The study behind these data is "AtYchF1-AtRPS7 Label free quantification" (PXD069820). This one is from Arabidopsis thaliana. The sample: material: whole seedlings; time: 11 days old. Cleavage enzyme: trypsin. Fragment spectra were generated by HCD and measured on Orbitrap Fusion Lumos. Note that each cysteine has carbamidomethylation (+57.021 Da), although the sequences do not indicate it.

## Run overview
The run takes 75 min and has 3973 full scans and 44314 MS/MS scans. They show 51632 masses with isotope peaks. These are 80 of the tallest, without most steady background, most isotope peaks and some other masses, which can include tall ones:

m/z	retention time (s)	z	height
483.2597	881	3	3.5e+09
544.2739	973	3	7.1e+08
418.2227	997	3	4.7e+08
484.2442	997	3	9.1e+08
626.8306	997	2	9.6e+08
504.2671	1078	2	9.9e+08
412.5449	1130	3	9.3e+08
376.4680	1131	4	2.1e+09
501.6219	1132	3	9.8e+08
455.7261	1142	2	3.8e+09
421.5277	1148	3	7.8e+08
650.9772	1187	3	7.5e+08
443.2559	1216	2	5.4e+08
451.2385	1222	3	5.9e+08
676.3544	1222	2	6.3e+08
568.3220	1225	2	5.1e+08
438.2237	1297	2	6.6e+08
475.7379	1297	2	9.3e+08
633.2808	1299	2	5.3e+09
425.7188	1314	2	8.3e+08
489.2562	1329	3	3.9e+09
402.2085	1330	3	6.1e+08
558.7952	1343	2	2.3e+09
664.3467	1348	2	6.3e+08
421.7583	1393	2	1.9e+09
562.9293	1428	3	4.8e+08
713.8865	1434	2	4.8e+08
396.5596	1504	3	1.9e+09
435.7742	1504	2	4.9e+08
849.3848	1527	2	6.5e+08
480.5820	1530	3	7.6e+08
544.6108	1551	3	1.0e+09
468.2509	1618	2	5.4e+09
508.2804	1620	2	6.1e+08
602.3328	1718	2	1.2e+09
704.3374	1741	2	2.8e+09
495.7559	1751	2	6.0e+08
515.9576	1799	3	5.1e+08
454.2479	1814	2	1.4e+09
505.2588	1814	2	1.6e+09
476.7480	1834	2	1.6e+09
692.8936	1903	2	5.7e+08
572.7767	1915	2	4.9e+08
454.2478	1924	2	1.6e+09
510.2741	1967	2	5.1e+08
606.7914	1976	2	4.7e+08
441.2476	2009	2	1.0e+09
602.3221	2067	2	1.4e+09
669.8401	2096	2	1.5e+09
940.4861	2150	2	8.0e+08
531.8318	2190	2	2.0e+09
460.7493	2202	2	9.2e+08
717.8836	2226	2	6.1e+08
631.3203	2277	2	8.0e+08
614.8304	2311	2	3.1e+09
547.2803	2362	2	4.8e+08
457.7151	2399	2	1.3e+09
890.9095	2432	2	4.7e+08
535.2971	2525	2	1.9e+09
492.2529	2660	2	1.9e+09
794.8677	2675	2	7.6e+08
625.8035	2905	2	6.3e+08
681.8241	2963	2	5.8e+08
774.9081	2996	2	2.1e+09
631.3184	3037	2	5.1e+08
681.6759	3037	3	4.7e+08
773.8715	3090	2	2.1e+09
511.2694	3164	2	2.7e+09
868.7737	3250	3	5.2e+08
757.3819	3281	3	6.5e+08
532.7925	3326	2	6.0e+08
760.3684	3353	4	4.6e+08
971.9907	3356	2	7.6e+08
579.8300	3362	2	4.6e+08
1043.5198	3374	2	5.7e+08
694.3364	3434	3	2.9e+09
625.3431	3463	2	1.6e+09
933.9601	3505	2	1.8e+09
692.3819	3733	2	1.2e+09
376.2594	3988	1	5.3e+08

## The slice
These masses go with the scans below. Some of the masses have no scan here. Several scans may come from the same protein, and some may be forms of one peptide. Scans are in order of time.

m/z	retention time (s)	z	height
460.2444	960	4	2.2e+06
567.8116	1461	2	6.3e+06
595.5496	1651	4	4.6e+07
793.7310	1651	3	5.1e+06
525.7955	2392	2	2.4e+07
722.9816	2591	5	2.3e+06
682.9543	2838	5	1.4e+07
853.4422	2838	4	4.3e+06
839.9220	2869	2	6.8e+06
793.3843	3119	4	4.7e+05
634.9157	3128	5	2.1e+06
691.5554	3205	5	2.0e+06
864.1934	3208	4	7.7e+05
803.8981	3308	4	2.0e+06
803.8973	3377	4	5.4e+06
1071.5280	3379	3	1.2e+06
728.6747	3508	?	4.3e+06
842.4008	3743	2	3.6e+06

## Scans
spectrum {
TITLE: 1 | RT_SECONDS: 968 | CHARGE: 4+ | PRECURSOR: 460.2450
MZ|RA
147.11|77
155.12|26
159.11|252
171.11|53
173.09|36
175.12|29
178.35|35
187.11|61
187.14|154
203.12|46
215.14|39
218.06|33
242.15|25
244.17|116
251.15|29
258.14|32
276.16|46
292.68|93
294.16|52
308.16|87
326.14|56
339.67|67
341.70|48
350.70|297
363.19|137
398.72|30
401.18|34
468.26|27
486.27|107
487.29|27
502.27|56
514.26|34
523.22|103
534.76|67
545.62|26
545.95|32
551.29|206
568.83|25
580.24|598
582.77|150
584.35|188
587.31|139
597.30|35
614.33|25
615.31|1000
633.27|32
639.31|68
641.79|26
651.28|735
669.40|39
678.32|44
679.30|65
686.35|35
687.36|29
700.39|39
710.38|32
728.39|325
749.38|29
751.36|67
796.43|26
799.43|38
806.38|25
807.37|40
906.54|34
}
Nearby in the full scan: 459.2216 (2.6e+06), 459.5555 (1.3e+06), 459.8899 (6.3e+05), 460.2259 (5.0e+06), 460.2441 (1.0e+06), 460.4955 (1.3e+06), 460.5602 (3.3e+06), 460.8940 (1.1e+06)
Possible peptides:
* SVFSNHLEKPDPSKPR - unlikely, 30%
* something unlisted - likely, 70%
Explained peaks:
mz,ion
175.12,y1 +R
584.35,y5
292.68,y5(2+)
796.43,y7 +PD
398.72,y7(2+)
502.27,y13(3+)
551.29,y14(3+) +F
187.11,b2 +SV
159.11,a2

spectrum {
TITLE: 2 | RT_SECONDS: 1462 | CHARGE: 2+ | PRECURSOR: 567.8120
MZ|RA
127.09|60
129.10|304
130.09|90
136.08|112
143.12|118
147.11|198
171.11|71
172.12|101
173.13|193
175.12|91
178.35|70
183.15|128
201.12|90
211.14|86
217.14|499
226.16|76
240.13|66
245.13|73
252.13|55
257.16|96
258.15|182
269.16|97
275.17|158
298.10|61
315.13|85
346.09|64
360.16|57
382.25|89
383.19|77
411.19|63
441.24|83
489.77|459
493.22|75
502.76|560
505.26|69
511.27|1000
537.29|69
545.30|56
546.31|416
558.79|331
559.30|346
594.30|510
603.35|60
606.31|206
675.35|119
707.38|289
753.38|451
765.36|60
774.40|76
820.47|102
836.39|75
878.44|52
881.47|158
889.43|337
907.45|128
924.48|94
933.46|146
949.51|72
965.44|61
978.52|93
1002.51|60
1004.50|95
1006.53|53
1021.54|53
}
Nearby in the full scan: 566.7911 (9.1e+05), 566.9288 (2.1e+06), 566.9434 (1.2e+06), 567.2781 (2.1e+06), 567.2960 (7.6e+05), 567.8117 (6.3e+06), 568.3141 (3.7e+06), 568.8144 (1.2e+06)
Possible peptides:
* LPK(carb)FTTEQK - likely, 70%
* (carb)-LPKFTTEQK - unlikely, 15%
Explained peaks (best match):
mz,ion
147.11,y1 +K
275.17,y2 +Q
505.26,y4 +TE
606.31,y5 +T
753.38,y6 +F
924.48,y7 +K(carb)
1021.54,y8 +P
511.27,y8(2+)
211.14,b2 +LP
382.25,b3 +K(carb)
129.10,y1-18
130.09,y1-17
257.16,y2-18
258.15,y2-17
907.45,y7-17
1004.50,y8-17
502.76,y8-17(2+)
183.15,a2
559.30,prec-17(2+)

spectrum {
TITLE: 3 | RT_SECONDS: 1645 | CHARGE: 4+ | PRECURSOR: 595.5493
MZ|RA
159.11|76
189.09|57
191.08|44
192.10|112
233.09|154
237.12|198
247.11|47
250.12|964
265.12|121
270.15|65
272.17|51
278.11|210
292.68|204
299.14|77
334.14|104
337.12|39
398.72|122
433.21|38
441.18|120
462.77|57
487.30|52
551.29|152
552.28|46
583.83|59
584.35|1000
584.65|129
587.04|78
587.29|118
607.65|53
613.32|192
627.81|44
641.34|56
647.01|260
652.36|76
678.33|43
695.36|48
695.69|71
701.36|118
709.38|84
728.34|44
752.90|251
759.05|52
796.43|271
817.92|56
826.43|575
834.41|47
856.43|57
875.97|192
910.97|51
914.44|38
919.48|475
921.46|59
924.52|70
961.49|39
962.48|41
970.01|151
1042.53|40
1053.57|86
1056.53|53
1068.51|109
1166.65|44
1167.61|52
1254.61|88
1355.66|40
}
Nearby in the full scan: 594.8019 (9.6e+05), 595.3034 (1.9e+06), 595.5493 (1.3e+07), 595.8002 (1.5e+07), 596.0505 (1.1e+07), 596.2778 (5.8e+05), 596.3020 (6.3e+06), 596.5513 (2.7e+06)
Possible peptides:
* NYYTSVFSNHLEKPDPSKPR - confident, 99%
Explained peaks:
mz,ion
272.17,y2 +PR
487.30,y4 +SK
584.35,y5 +P
292.68,y5(2+)
796.43,y7 +PD
398.72,y7(2+)
924.52,y8 +K
462.77,y8(2+)
1053.57,y9 +E
1166.65,y10 +L
583.83,y10(2+)
652.36,y11(2+) +H
709.38,y12(2+) +N
752.90,y13(2+) +S
826.43,y14(2+) +F
551.29,y14(3+)
875.97,y15(2+) +V
919.48,y16(2+) +S
613.32,y16(3+)
970.01,y17(2+) +T
647.01,y17(3+)
701.36,y18(3+) +Y
278.11,b2 +NY
441.18,b3 +Y
817.92,y14-17(2+)
910.97,y16-17(2+)
961.49,y17-17(2+)
1042.53,y18-18(2+)
250.12,a2
189.09,int. TS
237.12,int. YT-28
247.11,int. YT-18
265.12,int. YT

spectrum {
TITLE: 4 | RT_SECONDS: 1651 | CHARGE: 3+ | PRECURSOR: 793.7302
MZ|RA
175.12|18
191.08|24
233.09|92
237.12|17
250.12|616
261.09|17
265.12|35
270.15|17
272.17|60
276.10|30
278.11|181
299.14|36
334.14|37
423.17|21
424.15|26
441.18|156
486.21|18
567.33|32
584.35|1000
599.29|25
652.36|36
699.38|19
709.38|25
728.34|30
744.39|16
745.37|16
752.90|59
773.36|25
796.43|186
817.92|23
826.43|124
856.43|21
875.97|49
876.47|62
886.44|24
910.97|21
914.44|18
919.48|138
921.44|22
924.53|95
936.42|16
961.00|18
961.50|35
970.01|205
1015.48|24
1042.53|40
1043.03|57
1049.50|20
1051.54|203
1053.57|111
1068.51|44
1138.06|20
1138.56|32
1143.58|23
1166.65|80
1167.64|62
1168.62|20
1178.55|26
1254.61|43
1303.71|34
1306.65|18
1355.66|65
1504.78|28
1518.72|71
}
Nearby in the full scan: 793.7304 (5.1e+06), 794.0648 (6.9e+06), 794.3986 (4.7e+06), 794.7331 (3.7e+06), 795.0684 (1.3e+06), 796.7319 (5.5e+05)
Same neutral mass as scan 3, in a different charge state and at about the same time. Shared peaks include that scan's y10, y11(2+), y12(2+), y13(2+), y14(2+), y15(2+), y16(2+) and y17(2+).
Possible peptides:
* NYYTSVFSNHLEKPDPSKPR - confident, 99%
Explained peaks:
mz,ion
175.12,y1 +R
272.17,y2 +P
584.35,y5 +PSK
699.38,y6 +D
796.43,y7 +P
924.53,y8 +K
1053.57,y9 +E
1166.65,y10 +L
1303.71,y11 +H
652.36,y11(2+)
709.38,y12(2+) +N
1504.78,y13 +S
752.90,y13(2+)
826.43,y14(2+) +F
875.97,y15(2+) +V
919.48,y16(2+) +S
970.01,y17(2+) +T
1051.54,y18(2+) +Y
278.11,b2 +NY
441.18,b3 +Y
567.33,y5-17
744.39,y13-17(2+)
817.92,y14-17(2+)
910.97,y16-17(2+)
961.00,y17-18(2+)
961.50,y17-17(2+)
1042.53,y18-18(2+)
1043.03,y18-17(2+)
261.09,b2-17
423.17,b3-18
424.15,b3-17
250.12,a2
237.12,int. YT-28
265.12,int. YT
486.21,int. FSNH
876.47,y15(2+)+i

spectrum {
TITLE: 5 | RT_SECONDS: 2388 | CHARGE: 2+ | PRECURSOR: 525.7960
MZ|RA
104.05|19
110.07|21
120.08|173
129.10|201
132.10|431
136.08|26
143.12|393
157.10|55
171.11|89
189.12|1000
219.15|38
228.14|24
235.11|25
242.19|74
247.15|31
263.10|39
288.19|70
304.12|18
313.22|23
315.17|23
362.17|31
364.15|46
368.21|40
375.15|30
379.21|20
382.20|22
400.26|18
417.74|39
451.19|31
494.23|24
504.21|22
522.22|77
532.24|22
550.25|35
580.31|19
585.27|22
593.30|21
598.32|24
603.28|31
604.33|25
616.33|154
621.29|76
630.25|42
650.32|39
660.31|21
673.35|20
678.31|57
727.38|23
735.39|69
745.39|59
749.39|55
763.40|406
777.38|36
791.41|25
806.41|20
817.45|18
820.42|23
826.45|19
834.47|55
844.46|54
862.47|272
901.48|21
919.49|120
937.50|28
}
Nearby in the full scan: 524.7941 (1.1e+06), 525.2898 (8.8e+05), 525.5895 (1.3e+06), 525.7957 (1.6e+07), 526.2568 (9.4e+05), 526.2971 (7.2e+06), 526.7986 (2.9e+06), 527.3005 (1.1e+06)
Possible peptides:
* LKASTDFVGL - confident, 99%
Explained peaks:
mz,ion
132.10,y1 +L
189.12,y2 +G
288.19,y3 +V
937.50,y9
242.19,b2 +LK
313.22,b3 +A
400.26,b4 +S
616.33,b6 +TD
763.40,b7 +F
382.20,b7(2+)
862.47,b8 +V
919.49,b9 +G
171.11,y2-18
598.32,b6-18
745.39,b7-18
844.46,b8-18
901.48,b9-18
834.47,a8
129.10,int. VG-28
157.10,int. VG
219.15,int. FV-28
235.11,int. DF-28
247.15,int. FV
263.10,int. DF
304.12,int. STD
362.17,int. DFV
364.15,int. TDF
375.15,int. ASTD
451.19,int. STDF
120.08,immonium F

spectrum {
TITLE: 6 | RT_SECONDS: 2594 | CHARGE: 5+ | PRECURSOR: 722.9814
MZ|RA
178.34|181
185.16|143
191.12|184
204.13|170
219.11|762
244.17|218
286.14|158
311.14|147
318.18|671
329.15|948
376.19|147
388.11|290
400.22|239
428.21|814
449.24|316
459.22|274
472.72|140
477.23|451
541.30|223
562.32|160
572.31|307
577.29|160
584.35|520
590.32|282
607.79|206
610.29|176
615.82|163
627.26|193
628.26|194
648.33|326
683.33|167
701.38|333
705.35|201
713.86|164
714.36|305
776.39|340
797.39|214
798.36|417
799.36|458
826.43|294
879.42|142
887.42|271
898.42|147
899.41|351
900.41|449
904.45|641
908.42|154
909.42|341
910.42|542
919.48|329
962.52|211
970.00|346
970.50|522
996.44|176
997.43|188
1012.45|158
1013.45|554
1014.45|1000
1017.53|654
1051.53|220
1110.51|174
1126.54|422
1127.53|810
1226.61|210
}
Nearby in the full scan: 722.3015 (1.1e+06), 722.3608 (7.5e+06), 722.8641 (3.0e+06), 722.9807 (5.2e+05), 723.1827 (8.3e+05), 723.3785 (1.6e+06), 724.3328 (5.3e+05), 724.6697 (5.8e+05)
Possible peptides:
* AKLKASTDFVGLNYYTSVFSNHLEKPDPSKPR at M+1 - possible, 60%
* something unlisted - possible, 40%
Explained peaks:
mz,ion
584.35,y5
826.43,y14(2+)
919.48,y16(2+) +SV
970.00,y17(2+) +T
1051.53,y18(2+) +Y
962.52,b9
970.50,y17(2+)+i

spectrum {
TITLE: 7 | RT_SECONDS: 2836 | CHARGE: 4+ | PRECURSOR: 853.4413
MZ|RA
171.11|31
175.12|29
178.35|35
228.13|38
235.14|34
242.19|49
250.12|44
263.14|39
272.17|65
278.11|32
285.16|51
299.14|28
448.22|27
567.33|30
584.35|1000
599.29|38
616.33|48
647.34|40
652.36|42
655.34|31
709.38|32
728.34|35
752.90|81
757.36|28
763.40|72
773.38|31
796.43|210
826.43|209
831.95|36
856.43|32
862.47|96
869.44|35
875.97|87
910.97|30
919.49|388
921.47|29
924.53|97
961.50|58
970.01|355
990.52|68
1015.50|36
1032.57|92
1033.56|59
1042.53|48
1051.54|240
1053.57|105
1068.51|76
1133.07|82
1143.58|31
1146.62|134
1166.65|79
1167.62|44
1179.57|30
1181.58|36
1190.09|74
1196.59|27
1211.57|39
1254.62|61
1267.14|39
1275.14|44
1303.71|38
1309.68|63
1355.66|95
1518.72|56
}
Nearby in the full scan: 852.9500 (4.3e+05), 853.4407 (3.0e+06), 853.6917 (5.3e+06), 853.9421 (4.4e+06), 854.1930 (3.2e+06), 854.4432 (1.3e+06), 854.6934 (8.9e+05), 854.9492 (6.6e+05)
Relative to scan 4, this peptide measures about 1031.57 Da heavier. The peaks in common include that scan's y11, y11(2+), y12(2+), y13(2+), y14(2+), y15(2+), y17(2+) and y18(2+). Moved by the same mass: that scan's b2 to 1309.68 (b12 here).
Possible peptides:
* LKASTDFVGLNYYTSVFSNHLEKPDPSKPR - confident, 99%
Explained peaks:
mz,ion
175.12,y1 +R
272.17,y2 +P
584.35,y5 +PSK
796.43,y7 +PD
924.53,y8 +K
1053.57,y9 +E
1166.65,y10 +L
1303.71,y11 +H
652.36,y11(2+)
709.38,y12(2+) +N
752.90,y13(2+) +S
826.43,y14(2+) +F
875.97,y15(2+) +V
970.01,y17(2+) +TS
1051.54,y18(2+) +Y
1133.07,y19(2+) +Y
1190.09,y20(2+) +N
1275.14,y22(2+) +GL
242.19,b2 +LK
616.33,b6
763.40,b7 +F
862.47,b8 +V
919.49,b9 +G
1032.57,b10 +L
1146.62,b11 +N
1309.68,b12 +Y
655.34,b12(2+)
235.14,y4-18(2+)
567.33,y5-17
910.97,y16-17(2+)
961.50,y17-17(2+)
1042.53,y18-18(2+)
1181.58,y20-17(2+)
171.11,int. GL
228.13,int. LN
250.12,int. NY-28
278.11,int. NY
285.16,int. GLN
448.22,int. GLNY

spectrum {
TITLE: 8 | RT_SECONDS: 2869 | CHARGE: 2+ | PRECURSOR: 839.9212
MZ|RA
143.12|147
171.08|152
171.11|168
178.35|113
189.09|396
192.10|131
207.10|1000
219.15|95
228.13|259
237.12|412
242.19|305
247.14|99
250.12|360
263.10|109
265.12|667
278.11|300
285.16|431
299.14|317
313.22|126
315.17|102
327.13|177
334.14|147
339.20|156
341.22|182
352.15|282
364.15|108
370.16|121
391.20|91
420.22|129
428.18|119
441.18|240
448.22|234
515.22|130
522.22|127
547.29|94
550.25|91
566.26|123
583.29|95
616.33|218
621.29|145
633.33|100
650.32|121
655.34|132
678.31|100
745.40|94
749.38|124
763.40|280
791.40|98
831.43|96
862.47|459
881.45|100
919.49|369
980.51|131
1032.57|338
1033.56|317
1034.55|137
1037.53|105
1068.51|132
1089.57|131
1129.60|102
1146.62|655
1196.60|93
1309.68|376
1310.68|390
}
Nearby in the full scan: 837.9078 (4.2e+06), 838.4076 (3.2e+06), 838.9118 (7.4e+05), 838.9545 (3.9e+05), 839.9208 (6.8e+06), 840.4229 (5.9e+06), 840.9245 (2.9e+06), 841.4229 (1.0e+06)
Against scan 5, this peptide measures about 628.25 Da heavier. Recurring here: scan 5's b2, b3, b6, b7, b8 and b9.
Possible peptides:
* LKASTDFVGLNYYTS - confident, 99%
Explained peaks:
mz,ion
207.10,y2 +TS
370.16,y3 +Y
242.19,b2 +LK
313.22,b3 +A
616.33,b6 +STD
763.40,b7 +F
862.47,b8 +V
919.49,b9 +G
1032.57,b10 +L
1146.62,b11 +N
1309.68,b12 +Y
655.34,b12(2+)
189.09,y2-18
352.15,y3-18
515.22,y4-18
1129.60,b11-17
285.16,int. GLN
364.15,int. TDF
391.20,int. LNY
428.18,int. YYT
441.18,int. NYY
448.22,int. GLNY
1310.68,b12+i

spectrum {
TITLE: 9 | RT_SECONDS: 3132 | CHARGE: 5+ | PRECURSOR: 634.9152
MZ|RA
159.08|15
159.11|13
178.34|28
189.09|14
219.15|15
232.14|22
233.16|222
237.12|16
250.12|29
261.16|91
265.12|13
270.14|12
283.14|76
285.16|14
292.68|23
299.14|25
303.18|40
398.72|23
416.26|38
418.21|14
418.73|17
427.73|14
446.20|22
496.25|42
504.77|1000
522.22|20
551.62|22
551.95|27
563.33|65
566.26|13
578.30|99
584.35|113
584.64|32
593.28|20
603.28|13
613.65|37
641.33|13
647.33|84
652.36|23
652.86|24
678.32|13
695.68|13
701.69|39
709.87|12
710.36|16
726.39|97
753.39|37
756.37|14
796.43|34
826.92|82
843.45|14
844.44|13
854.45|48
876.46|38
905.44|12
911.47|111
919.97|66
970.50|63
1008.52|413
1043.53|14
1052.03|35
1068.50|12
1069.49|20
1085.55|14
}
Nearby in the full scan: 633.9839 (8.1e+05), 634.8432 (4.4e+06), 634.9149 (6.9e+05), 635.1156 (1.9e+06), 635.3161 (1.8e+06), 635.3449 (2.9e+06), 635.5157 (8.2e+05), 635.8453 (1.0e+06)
Relative to scan 7, the neutral mass is about 240.20 Da lighter. Shared peaks include scan 7's y5, y7 and y11(2+).
Possible peptides:
* ASTDFVGLNYYTSVFSN(deam)HLEKPDPSKPR - probable, 95%
Explained peaks:
mz,ion
584.35,y5
292.68,y5(2+)
796.43,y7 +PD
398.72,y7(2+)
652.36,y11(2+)
709.87,y12(2+) +N(deam)
753.39,y13(2+) +S
826.92,y14(2+) +F
551.62,y14(3+)
876.46,y15(2+) +V
584.64,y15(3+)
919.97,y16(2+) +S
613.65,y16(3+)
970.50,y17(2+) +T
647.33,y17(3+)
1052.03,y18(2+) +Y
701.69,y18(3+)
159.08,b2 +AS
522.22,b5 +TDF
905.44,b9
1068.50,b10 +Y
603.28,b6-18
285.16,int. GLN
551.95,y14(3+)+i
652.86,y11(2+)+i
710.36,y12(2+)+i

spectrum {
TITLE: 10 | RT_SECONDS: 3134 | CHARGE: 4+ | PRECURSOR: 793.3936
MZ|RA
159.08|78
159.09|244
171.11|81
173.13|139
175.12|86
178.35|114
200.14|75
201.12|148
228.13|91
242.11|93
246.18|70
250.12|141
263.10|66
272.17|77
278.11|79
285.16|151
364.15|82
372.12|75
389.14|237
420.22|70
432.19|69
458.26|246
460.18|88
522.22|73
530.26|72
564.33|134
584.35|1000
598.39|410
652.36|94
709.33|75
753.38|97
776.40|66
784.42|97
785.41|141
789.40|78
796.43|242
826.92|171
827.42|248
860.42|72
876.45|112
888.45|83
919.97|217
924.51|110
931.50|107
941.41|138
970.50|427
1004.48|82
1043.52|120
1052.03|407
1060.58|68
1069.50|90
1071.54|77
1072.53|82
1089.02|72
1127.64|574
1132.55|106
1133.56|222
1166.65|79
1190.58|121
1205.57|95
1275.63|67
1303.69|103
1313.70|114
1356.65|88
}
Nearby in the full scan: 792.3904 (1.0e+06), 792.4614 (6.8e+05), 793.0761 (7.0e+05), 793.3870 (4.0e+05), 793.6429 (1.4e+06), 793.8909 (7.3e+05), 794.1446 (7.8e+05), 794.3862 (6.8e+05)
The same neutral mass as scan 9, at another charge and at about the same time. Recurring here: scan 9's y7, y11(2+), y13(2+), y14(2+), y15(2+), y16(2+), y17(2+) and y18(2+).
Possible peptides:
* ASTDFVGLNYYTSVFSN(deam)HLEKPDPSKPR - probable, 95%
Explained peaks:
mz,ion
175.12,y1 +R
584.35,y5
796.43,y7 +PD
1166.65,y10 +LEK
652.36,y11(2+) +H
753.38,y13(2+) +SN(deam)
826.92,y14(2+) +F
876.45,y15(2+) +V
919.97,y16(2+) +S
970.50,y17(2+) +T
1052.03,y18(2+) +Y
1133.56,y19(2+) +Y
1190.58,y20(2+) +N
1275.63,y22(2+) +GL
159.08,b2 +AS
522.22,b5 +TDF
1043.52,y18-17(2+)
242.11,b3-18
171.11,int. GL
200.14,int. LN-28
228.13,int. LN
250.12,int. NY-28
263.10,int. DF
278.11,int. NY
285.16,int. GLN
364.15,int. TDF
827.42,y14(2+)+i

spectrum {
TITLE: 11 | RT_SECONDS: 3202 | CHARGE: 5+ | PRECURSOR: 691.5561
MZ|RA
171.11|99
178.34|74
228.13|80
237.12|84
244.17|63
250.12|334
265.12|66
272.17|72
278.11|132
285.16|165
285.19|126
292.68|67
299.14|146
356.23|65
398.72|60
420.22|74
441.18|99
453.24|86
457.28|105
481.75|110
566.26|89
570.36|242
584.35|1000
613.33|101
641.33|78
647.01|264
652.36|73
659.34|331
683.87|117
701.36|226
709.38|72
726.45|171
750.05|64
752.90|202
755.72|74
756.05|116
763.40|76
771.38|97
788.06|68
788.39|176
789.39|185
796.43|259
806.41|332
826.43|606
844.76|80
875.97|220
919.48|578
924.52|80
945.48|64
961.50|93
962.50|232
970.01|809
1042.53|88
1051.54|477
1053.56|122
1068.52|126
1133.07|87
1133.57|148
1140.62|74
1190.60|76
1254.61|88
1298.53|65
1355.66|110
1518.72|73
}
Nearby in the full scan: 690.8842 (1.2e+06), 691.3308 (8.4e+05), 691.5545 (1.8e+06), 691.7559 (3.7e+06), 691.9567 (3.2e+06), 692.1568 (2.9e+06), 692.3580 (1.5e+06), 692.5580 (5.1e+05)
Relative to scan 7, the neutral mass is about 43.01 Da heavier. Recurring here: that scan's y11(2+), y12(2+), y13(2+), y14(2+), y15(2+), y17(2+), y18(2+) and y19(2+). Shifted by that mass: that scan's b2 to 285.19, b6 to 659.34, b7 to 806.41, b9 to 962.50.
Possible peptides:
* (carb)-LKASTDFVGLNYYTSVFSNHLEKPDPSKPR - probable, 90%
Explained peaks:
mz,ion
272.17,y2 +PR
584.35,y5 +PSK
292.68,y5(2+)
796.43,y7 +PD
398.72,y7(2+)
924.52,y8 +K
652.36,y11(2+) +HLE
709.38,y12(2+) +N
752.90,y13(2+) +S
826.43,y14(2+) +F
875.97,y15(2+) +V
919.48,y16(2+) +S
613.33,y16(3+)
970.01,y17(2+) +T
647.01,y17(3+)
1051.54,y18(2+) +Y
701.36,y18(3+)
1133.07,y19(2+) +Y
755.72,y19(3+)
285.19,b2 +(carb)-LK
356.23,b3 +A
659.34,b6 +STD
806.41,b7 +F
453.24,b8(2+) +V
962.50,b9 +G
481.75,b9(2+)
961.50,y17-17(2+)
1042.53,y18-18(2+)
641.33,b6-18
788.39,b7-18
789.39,b7-17
945.48,b9-17
171.11,int. GL
228.13,int. LN
237.12,int. YT-28
250.12,int. NY-28
265.12,int. YT
278.11,int. NY
285.16,int. GLN
441.18,int. NYY
756.05,y19(3+)+i
1133.57,y19(2+)+i

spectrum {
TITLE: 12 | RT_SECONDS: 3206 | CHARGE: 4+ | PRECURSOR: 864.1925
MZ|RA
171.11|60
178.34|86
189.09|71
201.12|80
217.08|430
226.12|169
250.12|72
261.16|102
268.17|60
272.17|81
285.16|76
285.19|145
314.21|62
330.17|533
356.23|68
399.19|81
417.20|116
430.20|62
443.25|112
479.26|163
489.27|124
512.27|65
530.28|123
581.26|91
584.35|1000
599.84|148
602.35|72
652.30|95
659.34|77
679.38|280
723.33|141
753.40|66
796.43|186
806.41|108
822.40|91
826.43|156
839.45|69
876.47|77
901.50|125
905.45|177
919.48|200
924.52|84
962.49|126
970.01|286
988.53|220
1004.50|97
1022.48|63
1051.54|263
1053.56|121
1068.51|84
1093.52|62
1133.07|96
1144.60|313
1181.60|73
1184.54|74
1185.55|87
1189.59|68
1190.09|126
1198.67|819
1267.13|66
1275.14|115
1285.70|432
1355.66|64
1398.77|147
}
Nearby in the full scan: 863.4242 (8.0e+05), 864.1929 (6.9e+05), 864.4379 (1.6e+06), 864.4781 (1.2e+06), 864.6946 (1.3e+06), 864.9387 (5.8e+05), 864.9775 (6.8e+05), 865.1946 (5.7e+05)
The same neutral mass as scan 11, at another charge and at about the same time. The peaks in common include scan 11's y5, y7, y8, y14(2+), y16(2+), y17(2+), y18(2+) and y19(2+).
Possible peptides:
* (carb)-LKASTDFVGLNYYTSVFSNHLEKPDPSKPR - possible, 50%
* LK(carb)ASTDFVGLNYYTSVFSNHLEKPDPSKPR - unlikely, 30%
* something unlisted - unlikely, 20%
Explained peaks (best match):
mz,ion
272.17,y2 +PR
584.35,y5 +PSK
796.43,y7 +PD
924.52,y8 +K
1053.56,y9 +E
826.43,y14(2+)
919.48,y16(2+) +SV
970.01,y17(2+) +T
1051.54,y18(2+) +Y
1133.07,y19(2+) +Y
1190.09,y20(2+) +N
1275.14,y22(2+) +GL
1004.50,y26(3+)
285.19,b2 +(carb)-LK
356.23,b3 +A
659.34,b6 +STD
330.17,b6(2+)
806.41,b7 +F
962.49,b9 +VG
1285.70,y11-18
268.17,b2-17
171.11,int. GL
189.09,int. ST
217.08,int. TD
285.16,int. GLN

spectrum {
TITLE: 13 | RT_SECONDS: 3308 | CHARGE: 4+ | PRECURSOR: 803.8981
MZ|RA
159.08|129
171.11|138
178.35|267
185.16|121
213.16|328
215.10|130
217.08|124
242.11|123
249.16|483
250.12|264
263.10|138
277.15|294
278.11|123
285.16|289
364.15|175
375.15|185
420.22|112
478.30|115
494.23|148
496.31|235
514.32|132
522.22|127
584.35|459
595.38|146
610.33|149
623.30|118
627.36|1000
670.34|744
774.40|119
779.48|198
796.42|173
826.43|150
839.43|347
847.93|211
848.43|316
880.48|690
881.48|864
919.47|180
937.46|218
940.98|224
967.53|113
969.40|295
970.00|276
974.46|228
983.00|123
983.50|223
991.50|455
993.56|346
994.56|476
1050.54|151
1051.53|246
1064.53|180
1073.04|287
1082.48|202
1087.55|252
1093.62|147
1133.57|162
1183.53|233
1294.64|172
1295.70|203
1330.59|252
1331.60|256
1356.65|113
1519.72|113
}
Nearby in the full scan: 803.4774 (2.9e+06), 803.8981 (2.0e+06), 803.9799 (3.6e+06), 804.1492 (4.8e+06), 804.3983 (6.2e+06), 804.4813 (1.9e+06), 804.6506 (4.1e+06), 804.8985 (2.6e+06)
Possible peptides:
* ASTDFVGLNYYTSVFSNHLEKPDPSK(carb)PR - unlikely, 35%
* something unlisted - likely, 65%
Explained peaks:
mz,ion
627.36,y5
839.43,y7 +PD
420.22,y7(2+)
967.53,y8 +K
774.40,y13(2+)
847.93,y14(2+) +F
940.98,y16(2+) +SV
991.50,y17(2+) +T
1073.04,y18(2+) +Y
159.08,b2 +AS
375.15,b4 +TD
522.22,b5 +F
1519.72,b27(2+)
610.33,y5-17
983.00,y17-17(2+)
1064.53,y18-17(2+)
242.11,b3-18
494.23,a5
285.16,int. GLN
364.15,int. TDF
848.43,y14(2+)+i
983.50,y17-17(2+)+i

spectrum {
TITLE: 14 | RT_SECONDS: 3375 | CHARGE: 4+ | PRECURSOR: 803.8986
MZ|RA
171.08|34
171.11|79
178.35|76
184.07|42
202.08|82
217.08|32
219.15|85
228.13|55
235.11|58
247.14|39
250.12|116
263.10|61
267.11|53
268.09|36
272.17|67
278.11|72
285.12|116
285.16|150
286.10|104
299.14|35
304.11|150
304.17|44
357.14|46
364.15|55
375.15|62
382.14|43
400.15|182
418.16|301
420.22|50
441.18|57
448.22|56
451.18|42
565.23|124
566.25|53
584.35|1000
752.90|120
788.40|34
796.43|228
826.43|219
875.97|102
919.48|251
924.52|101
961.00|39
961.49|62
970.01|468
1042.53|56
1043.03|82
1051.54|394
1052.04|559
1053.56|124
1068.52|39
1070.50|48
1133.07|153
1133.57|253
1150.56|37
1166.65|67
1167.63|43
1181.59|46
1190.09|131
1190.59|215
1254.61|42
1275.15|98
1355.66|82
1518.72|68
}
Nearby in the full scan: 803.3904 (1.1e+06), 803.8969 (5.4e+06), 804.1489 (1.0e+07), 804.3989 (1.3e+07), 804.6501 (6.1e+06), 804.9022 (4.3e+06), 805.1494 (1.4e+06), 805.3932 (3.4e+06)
Relative to scan 11, this peptide measures about 241.18 Da lighter. Shared peaks include that scan's y8, y13(2+), y14(2+), y15(2+), y16(2+), y17(2+), y18(2+) and y19(2+). Moved by the same mass: scan 11's b6 to 418.16 (b4 here), b7 to 565.23 (b5 here).
Possible peptides:
* (carb)-ASTDFVGLNYYTSVFSNHLEKPDPSKPR - probable, 85%
* something unlisted - unlikely, 15%
Explained peaks:
mz,ion
272.17,y2 +PR
584.35,y5 +PSK
796.43,y7 +PD
924.52,y8 +K
1053.56,y9 +E
1166.65,y10 +L
752.90,y13(2+) +SNH
826.43,y14(2+) +F
875.97,y15(2+) +V
919.48,y16(2+) +S
970.01,y17(2+) +T
1051.54,y18(2+) +Y
1133.07,y19(2+) +Y
1190.09,y20(2+) +N
1275.15,y22(2+) +GL
202.08,b2 +(carb)-AS
418.16,b4 +TD
565.23,b5 +F
961.00,y17-18(2+)
961.49,y17-17(2+)
1042.53,y18-18(2+)
1043.03,y18-17(2+)
184.07,b2-18
285.12,b3-18
400.15,b4-18
171.11,int. GL
217.08,int. TD
219.15,int. FV-28
228.13,int. LN
235.11,int. FS
247.14,int. FV
250.12,int. NY-28
263.10,int. DF
278.11,int. NY
285.16,int. GLN
286.10,int. STD-18
304.11,int. STD
304.17,int. FVG
364.15,int. TDF
441.18,int. NYY
448.22,int. GLNY
451.18,int. STDF
1052.04,y18(2+)+i
1133.57,y19(2+)+i
1190.59,y20(2+)+i

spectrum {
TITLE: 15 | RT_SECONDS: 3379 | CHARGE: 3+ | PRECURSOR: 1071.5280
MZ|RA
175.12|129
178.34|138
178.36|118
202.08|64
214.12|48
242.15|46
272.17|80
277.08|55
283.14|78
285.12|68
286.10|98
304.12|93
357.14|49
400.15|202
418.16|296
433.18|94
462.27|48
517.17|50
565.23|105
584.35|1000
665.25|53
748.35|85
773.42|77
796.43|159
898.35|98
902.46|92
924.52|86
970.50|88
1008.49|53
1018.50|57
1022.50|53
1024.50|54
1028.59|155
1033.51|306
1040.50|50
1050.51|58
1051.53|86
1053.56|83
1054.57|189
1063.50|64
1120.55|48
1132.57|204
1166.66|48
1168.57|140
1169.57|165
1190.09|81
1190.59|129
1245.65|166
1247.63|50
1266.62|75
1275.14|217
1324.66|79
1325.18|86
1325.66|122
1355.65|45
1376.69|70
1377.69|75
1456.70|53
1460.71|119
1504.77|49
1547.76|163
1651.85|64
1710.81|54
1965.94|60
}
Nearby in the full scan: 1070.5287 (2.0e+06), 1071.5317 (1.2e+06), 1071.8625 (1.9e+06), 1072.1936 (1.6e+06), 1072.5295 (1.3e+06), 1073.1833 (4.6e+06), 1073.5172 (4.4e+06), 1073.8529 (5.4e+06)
The same neutral mass as scan 14, in a different charge state and at about the same time. Recurring here: that scan's y5, y7, y8, y9, y10, y18(2+), y20(2+) and y22(2+).
Possible peptides:
* (carb)-ASTDFVGLNYYTSVFSNHLEKPDPSKPR - probable, 85%
* something unlisted - unlikely, 15%
Explained peaks:
mz,ion
175.12,y1 +R
272.17,y2 +P
584.35,y5 +PSK
796.43,y7 +PD
924.52,y8 +K
1053.56,y9 +E
1166.66,y10 +L
1504.77,y13 +SNH
1651.85,y14 +F
1051.53,y18(2+)
1190.09,y20(2+) +NY
1275.14,y22(2+) +GL
1324.66,y23(2+) +V
1033.51,y27(3+)
202.08,b2 +(carb)-AS
418.16,b4 +TD
565.23,b5 +F
1266.62,y22-17(2+)
285.12,b3-18
400.15,b4-18
286.10,int. STD-18
304.12,int. STD
1190.59,y20(2+)+i

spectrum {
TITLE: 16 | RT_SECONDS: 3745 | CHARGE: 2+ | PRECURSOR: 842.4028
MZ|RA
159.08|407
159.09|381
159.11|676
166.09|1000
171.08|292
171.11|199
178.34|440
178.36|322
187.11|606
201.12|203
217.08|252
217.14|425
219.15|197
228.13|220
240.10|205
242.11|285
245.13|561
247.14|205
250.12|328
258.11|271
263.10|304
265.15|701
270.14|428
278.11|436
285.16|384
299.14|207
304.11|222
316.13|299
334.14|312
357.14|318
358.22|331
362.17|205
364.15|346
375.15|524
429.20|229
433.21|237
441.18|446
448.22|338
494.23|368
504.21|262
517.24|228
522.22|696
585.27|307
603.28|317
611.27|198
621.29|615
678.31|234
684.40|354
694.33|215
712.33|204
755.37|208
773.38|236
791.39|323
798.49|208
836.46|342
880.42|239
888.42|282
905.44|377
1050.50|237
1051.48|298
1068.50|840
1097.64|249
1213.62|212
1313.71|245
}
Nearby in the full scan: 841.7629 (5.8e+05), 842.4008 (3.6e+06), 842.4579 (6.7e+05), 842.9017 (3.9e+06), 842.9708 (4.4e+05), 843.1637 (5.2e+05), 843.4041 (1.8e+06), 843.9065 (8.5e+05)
Against scan 9, this peptide measures about 1486.75 Da lighter. Shared peaks include that scan's b2, b5, b9 and b10.
Possible peptides:
* ASTDFVGLNYYTSVF - confident, 99%
Explained peaks:
mz,ion
166.09,y1 +F
265.15,y2 +V
159.08,b2 +AS
375.15,b4 +TD
522.22,b5 +F
621.29,b6 +V
678.31,b7 +G
791.39,b8 +L
905.44,b9 +N
1068.50,b10 +Y
247.14,y2-18
242.11,b3-18
357.14,b4-18
504.21,b5-18
603.28,b6-18
773.38,b8-18
888.42,b9-17
1050.50,b10-18
494.23,a5
285.16,int. GLN
304.11,int. STD
362.17,int. DFV
364.15,int. TDF
441.18,int. NYY
448.22,int. GLNY

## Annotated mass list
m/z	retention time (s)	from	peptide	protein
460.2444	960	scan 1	SVFSNHLEKPDPSKPR (only a guess)	BGLU23, if the peptide is right
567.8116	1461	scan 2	LPK(carb)FTTEQK (site uncertain)	BGLU23
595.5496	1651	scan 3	NYYTSVFSNHLEKPDPSKPR	BGLU23
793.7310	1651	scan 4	NYYTSVFSNHLEKPDPSKPR	BGLU23
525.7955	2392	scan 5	LKASTDFVGL	BGLU23
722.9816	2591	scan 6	AKLKASTDFVGLNYYTSVFSNHLEKPDPSKPR at M+1 (uncertain)	BGLU23, if the peptide is right
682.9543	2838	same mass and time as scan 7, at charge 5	LKASTDFVGLNYYTSVFSNHLEKPDPSKPR	BGLU23
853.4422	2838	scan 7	LKASTDFVGLNYYTSVFSNHLEKPDPSKPR	BGLU23
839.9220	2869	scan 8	LKASTDFVGLNYYTS	BGLU23
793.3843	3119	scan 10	ASTDFVGLNYYTSVFSN(deam)HLEKPDPSKPR	BGLU23
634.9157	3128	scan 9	ASTDFVGLNYYTSVFSN(deam)HLEKPDPSKPR	BGLU23
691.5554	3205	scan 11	(carb)-LKASTDFVGLNYYTSVFSNHLEKPDPSKPR	BGLU23
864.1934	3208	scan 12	(carb)-LKASTDFVGLNYYTSVFSNHLEKPDPSKPR (site uncertain)	BGLU23
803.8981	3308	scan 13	ASTDFVGLNYYTSVFSNHLEKPDPSK(carb)PR (only a guess)	BGLU23, if the peptide is right
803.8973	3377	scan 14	(carb)-ASTDFVGLNYYTSVFSNHLEKPDPSKPR	BGLU23
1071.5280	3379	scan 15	(carb)-ASTDFVGLNYYTSVFSNHLEKPDPSKPR	BGLU23
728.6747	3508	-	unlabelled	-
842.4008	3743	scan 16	ASTDFVGLNYYTSVF	BGLU23

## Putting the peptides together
- Scans 2, 3, 4, 5, 7, 8, 9, 10, 11, 12, 14, 15 and 16: 7 peptides of Beta-glucosidase 23 (BGLU23, Q9SR37). These scans cover residues 323-331 and 334-363 of its 524 residues. Scans 1, 6 and 13 may belong here too.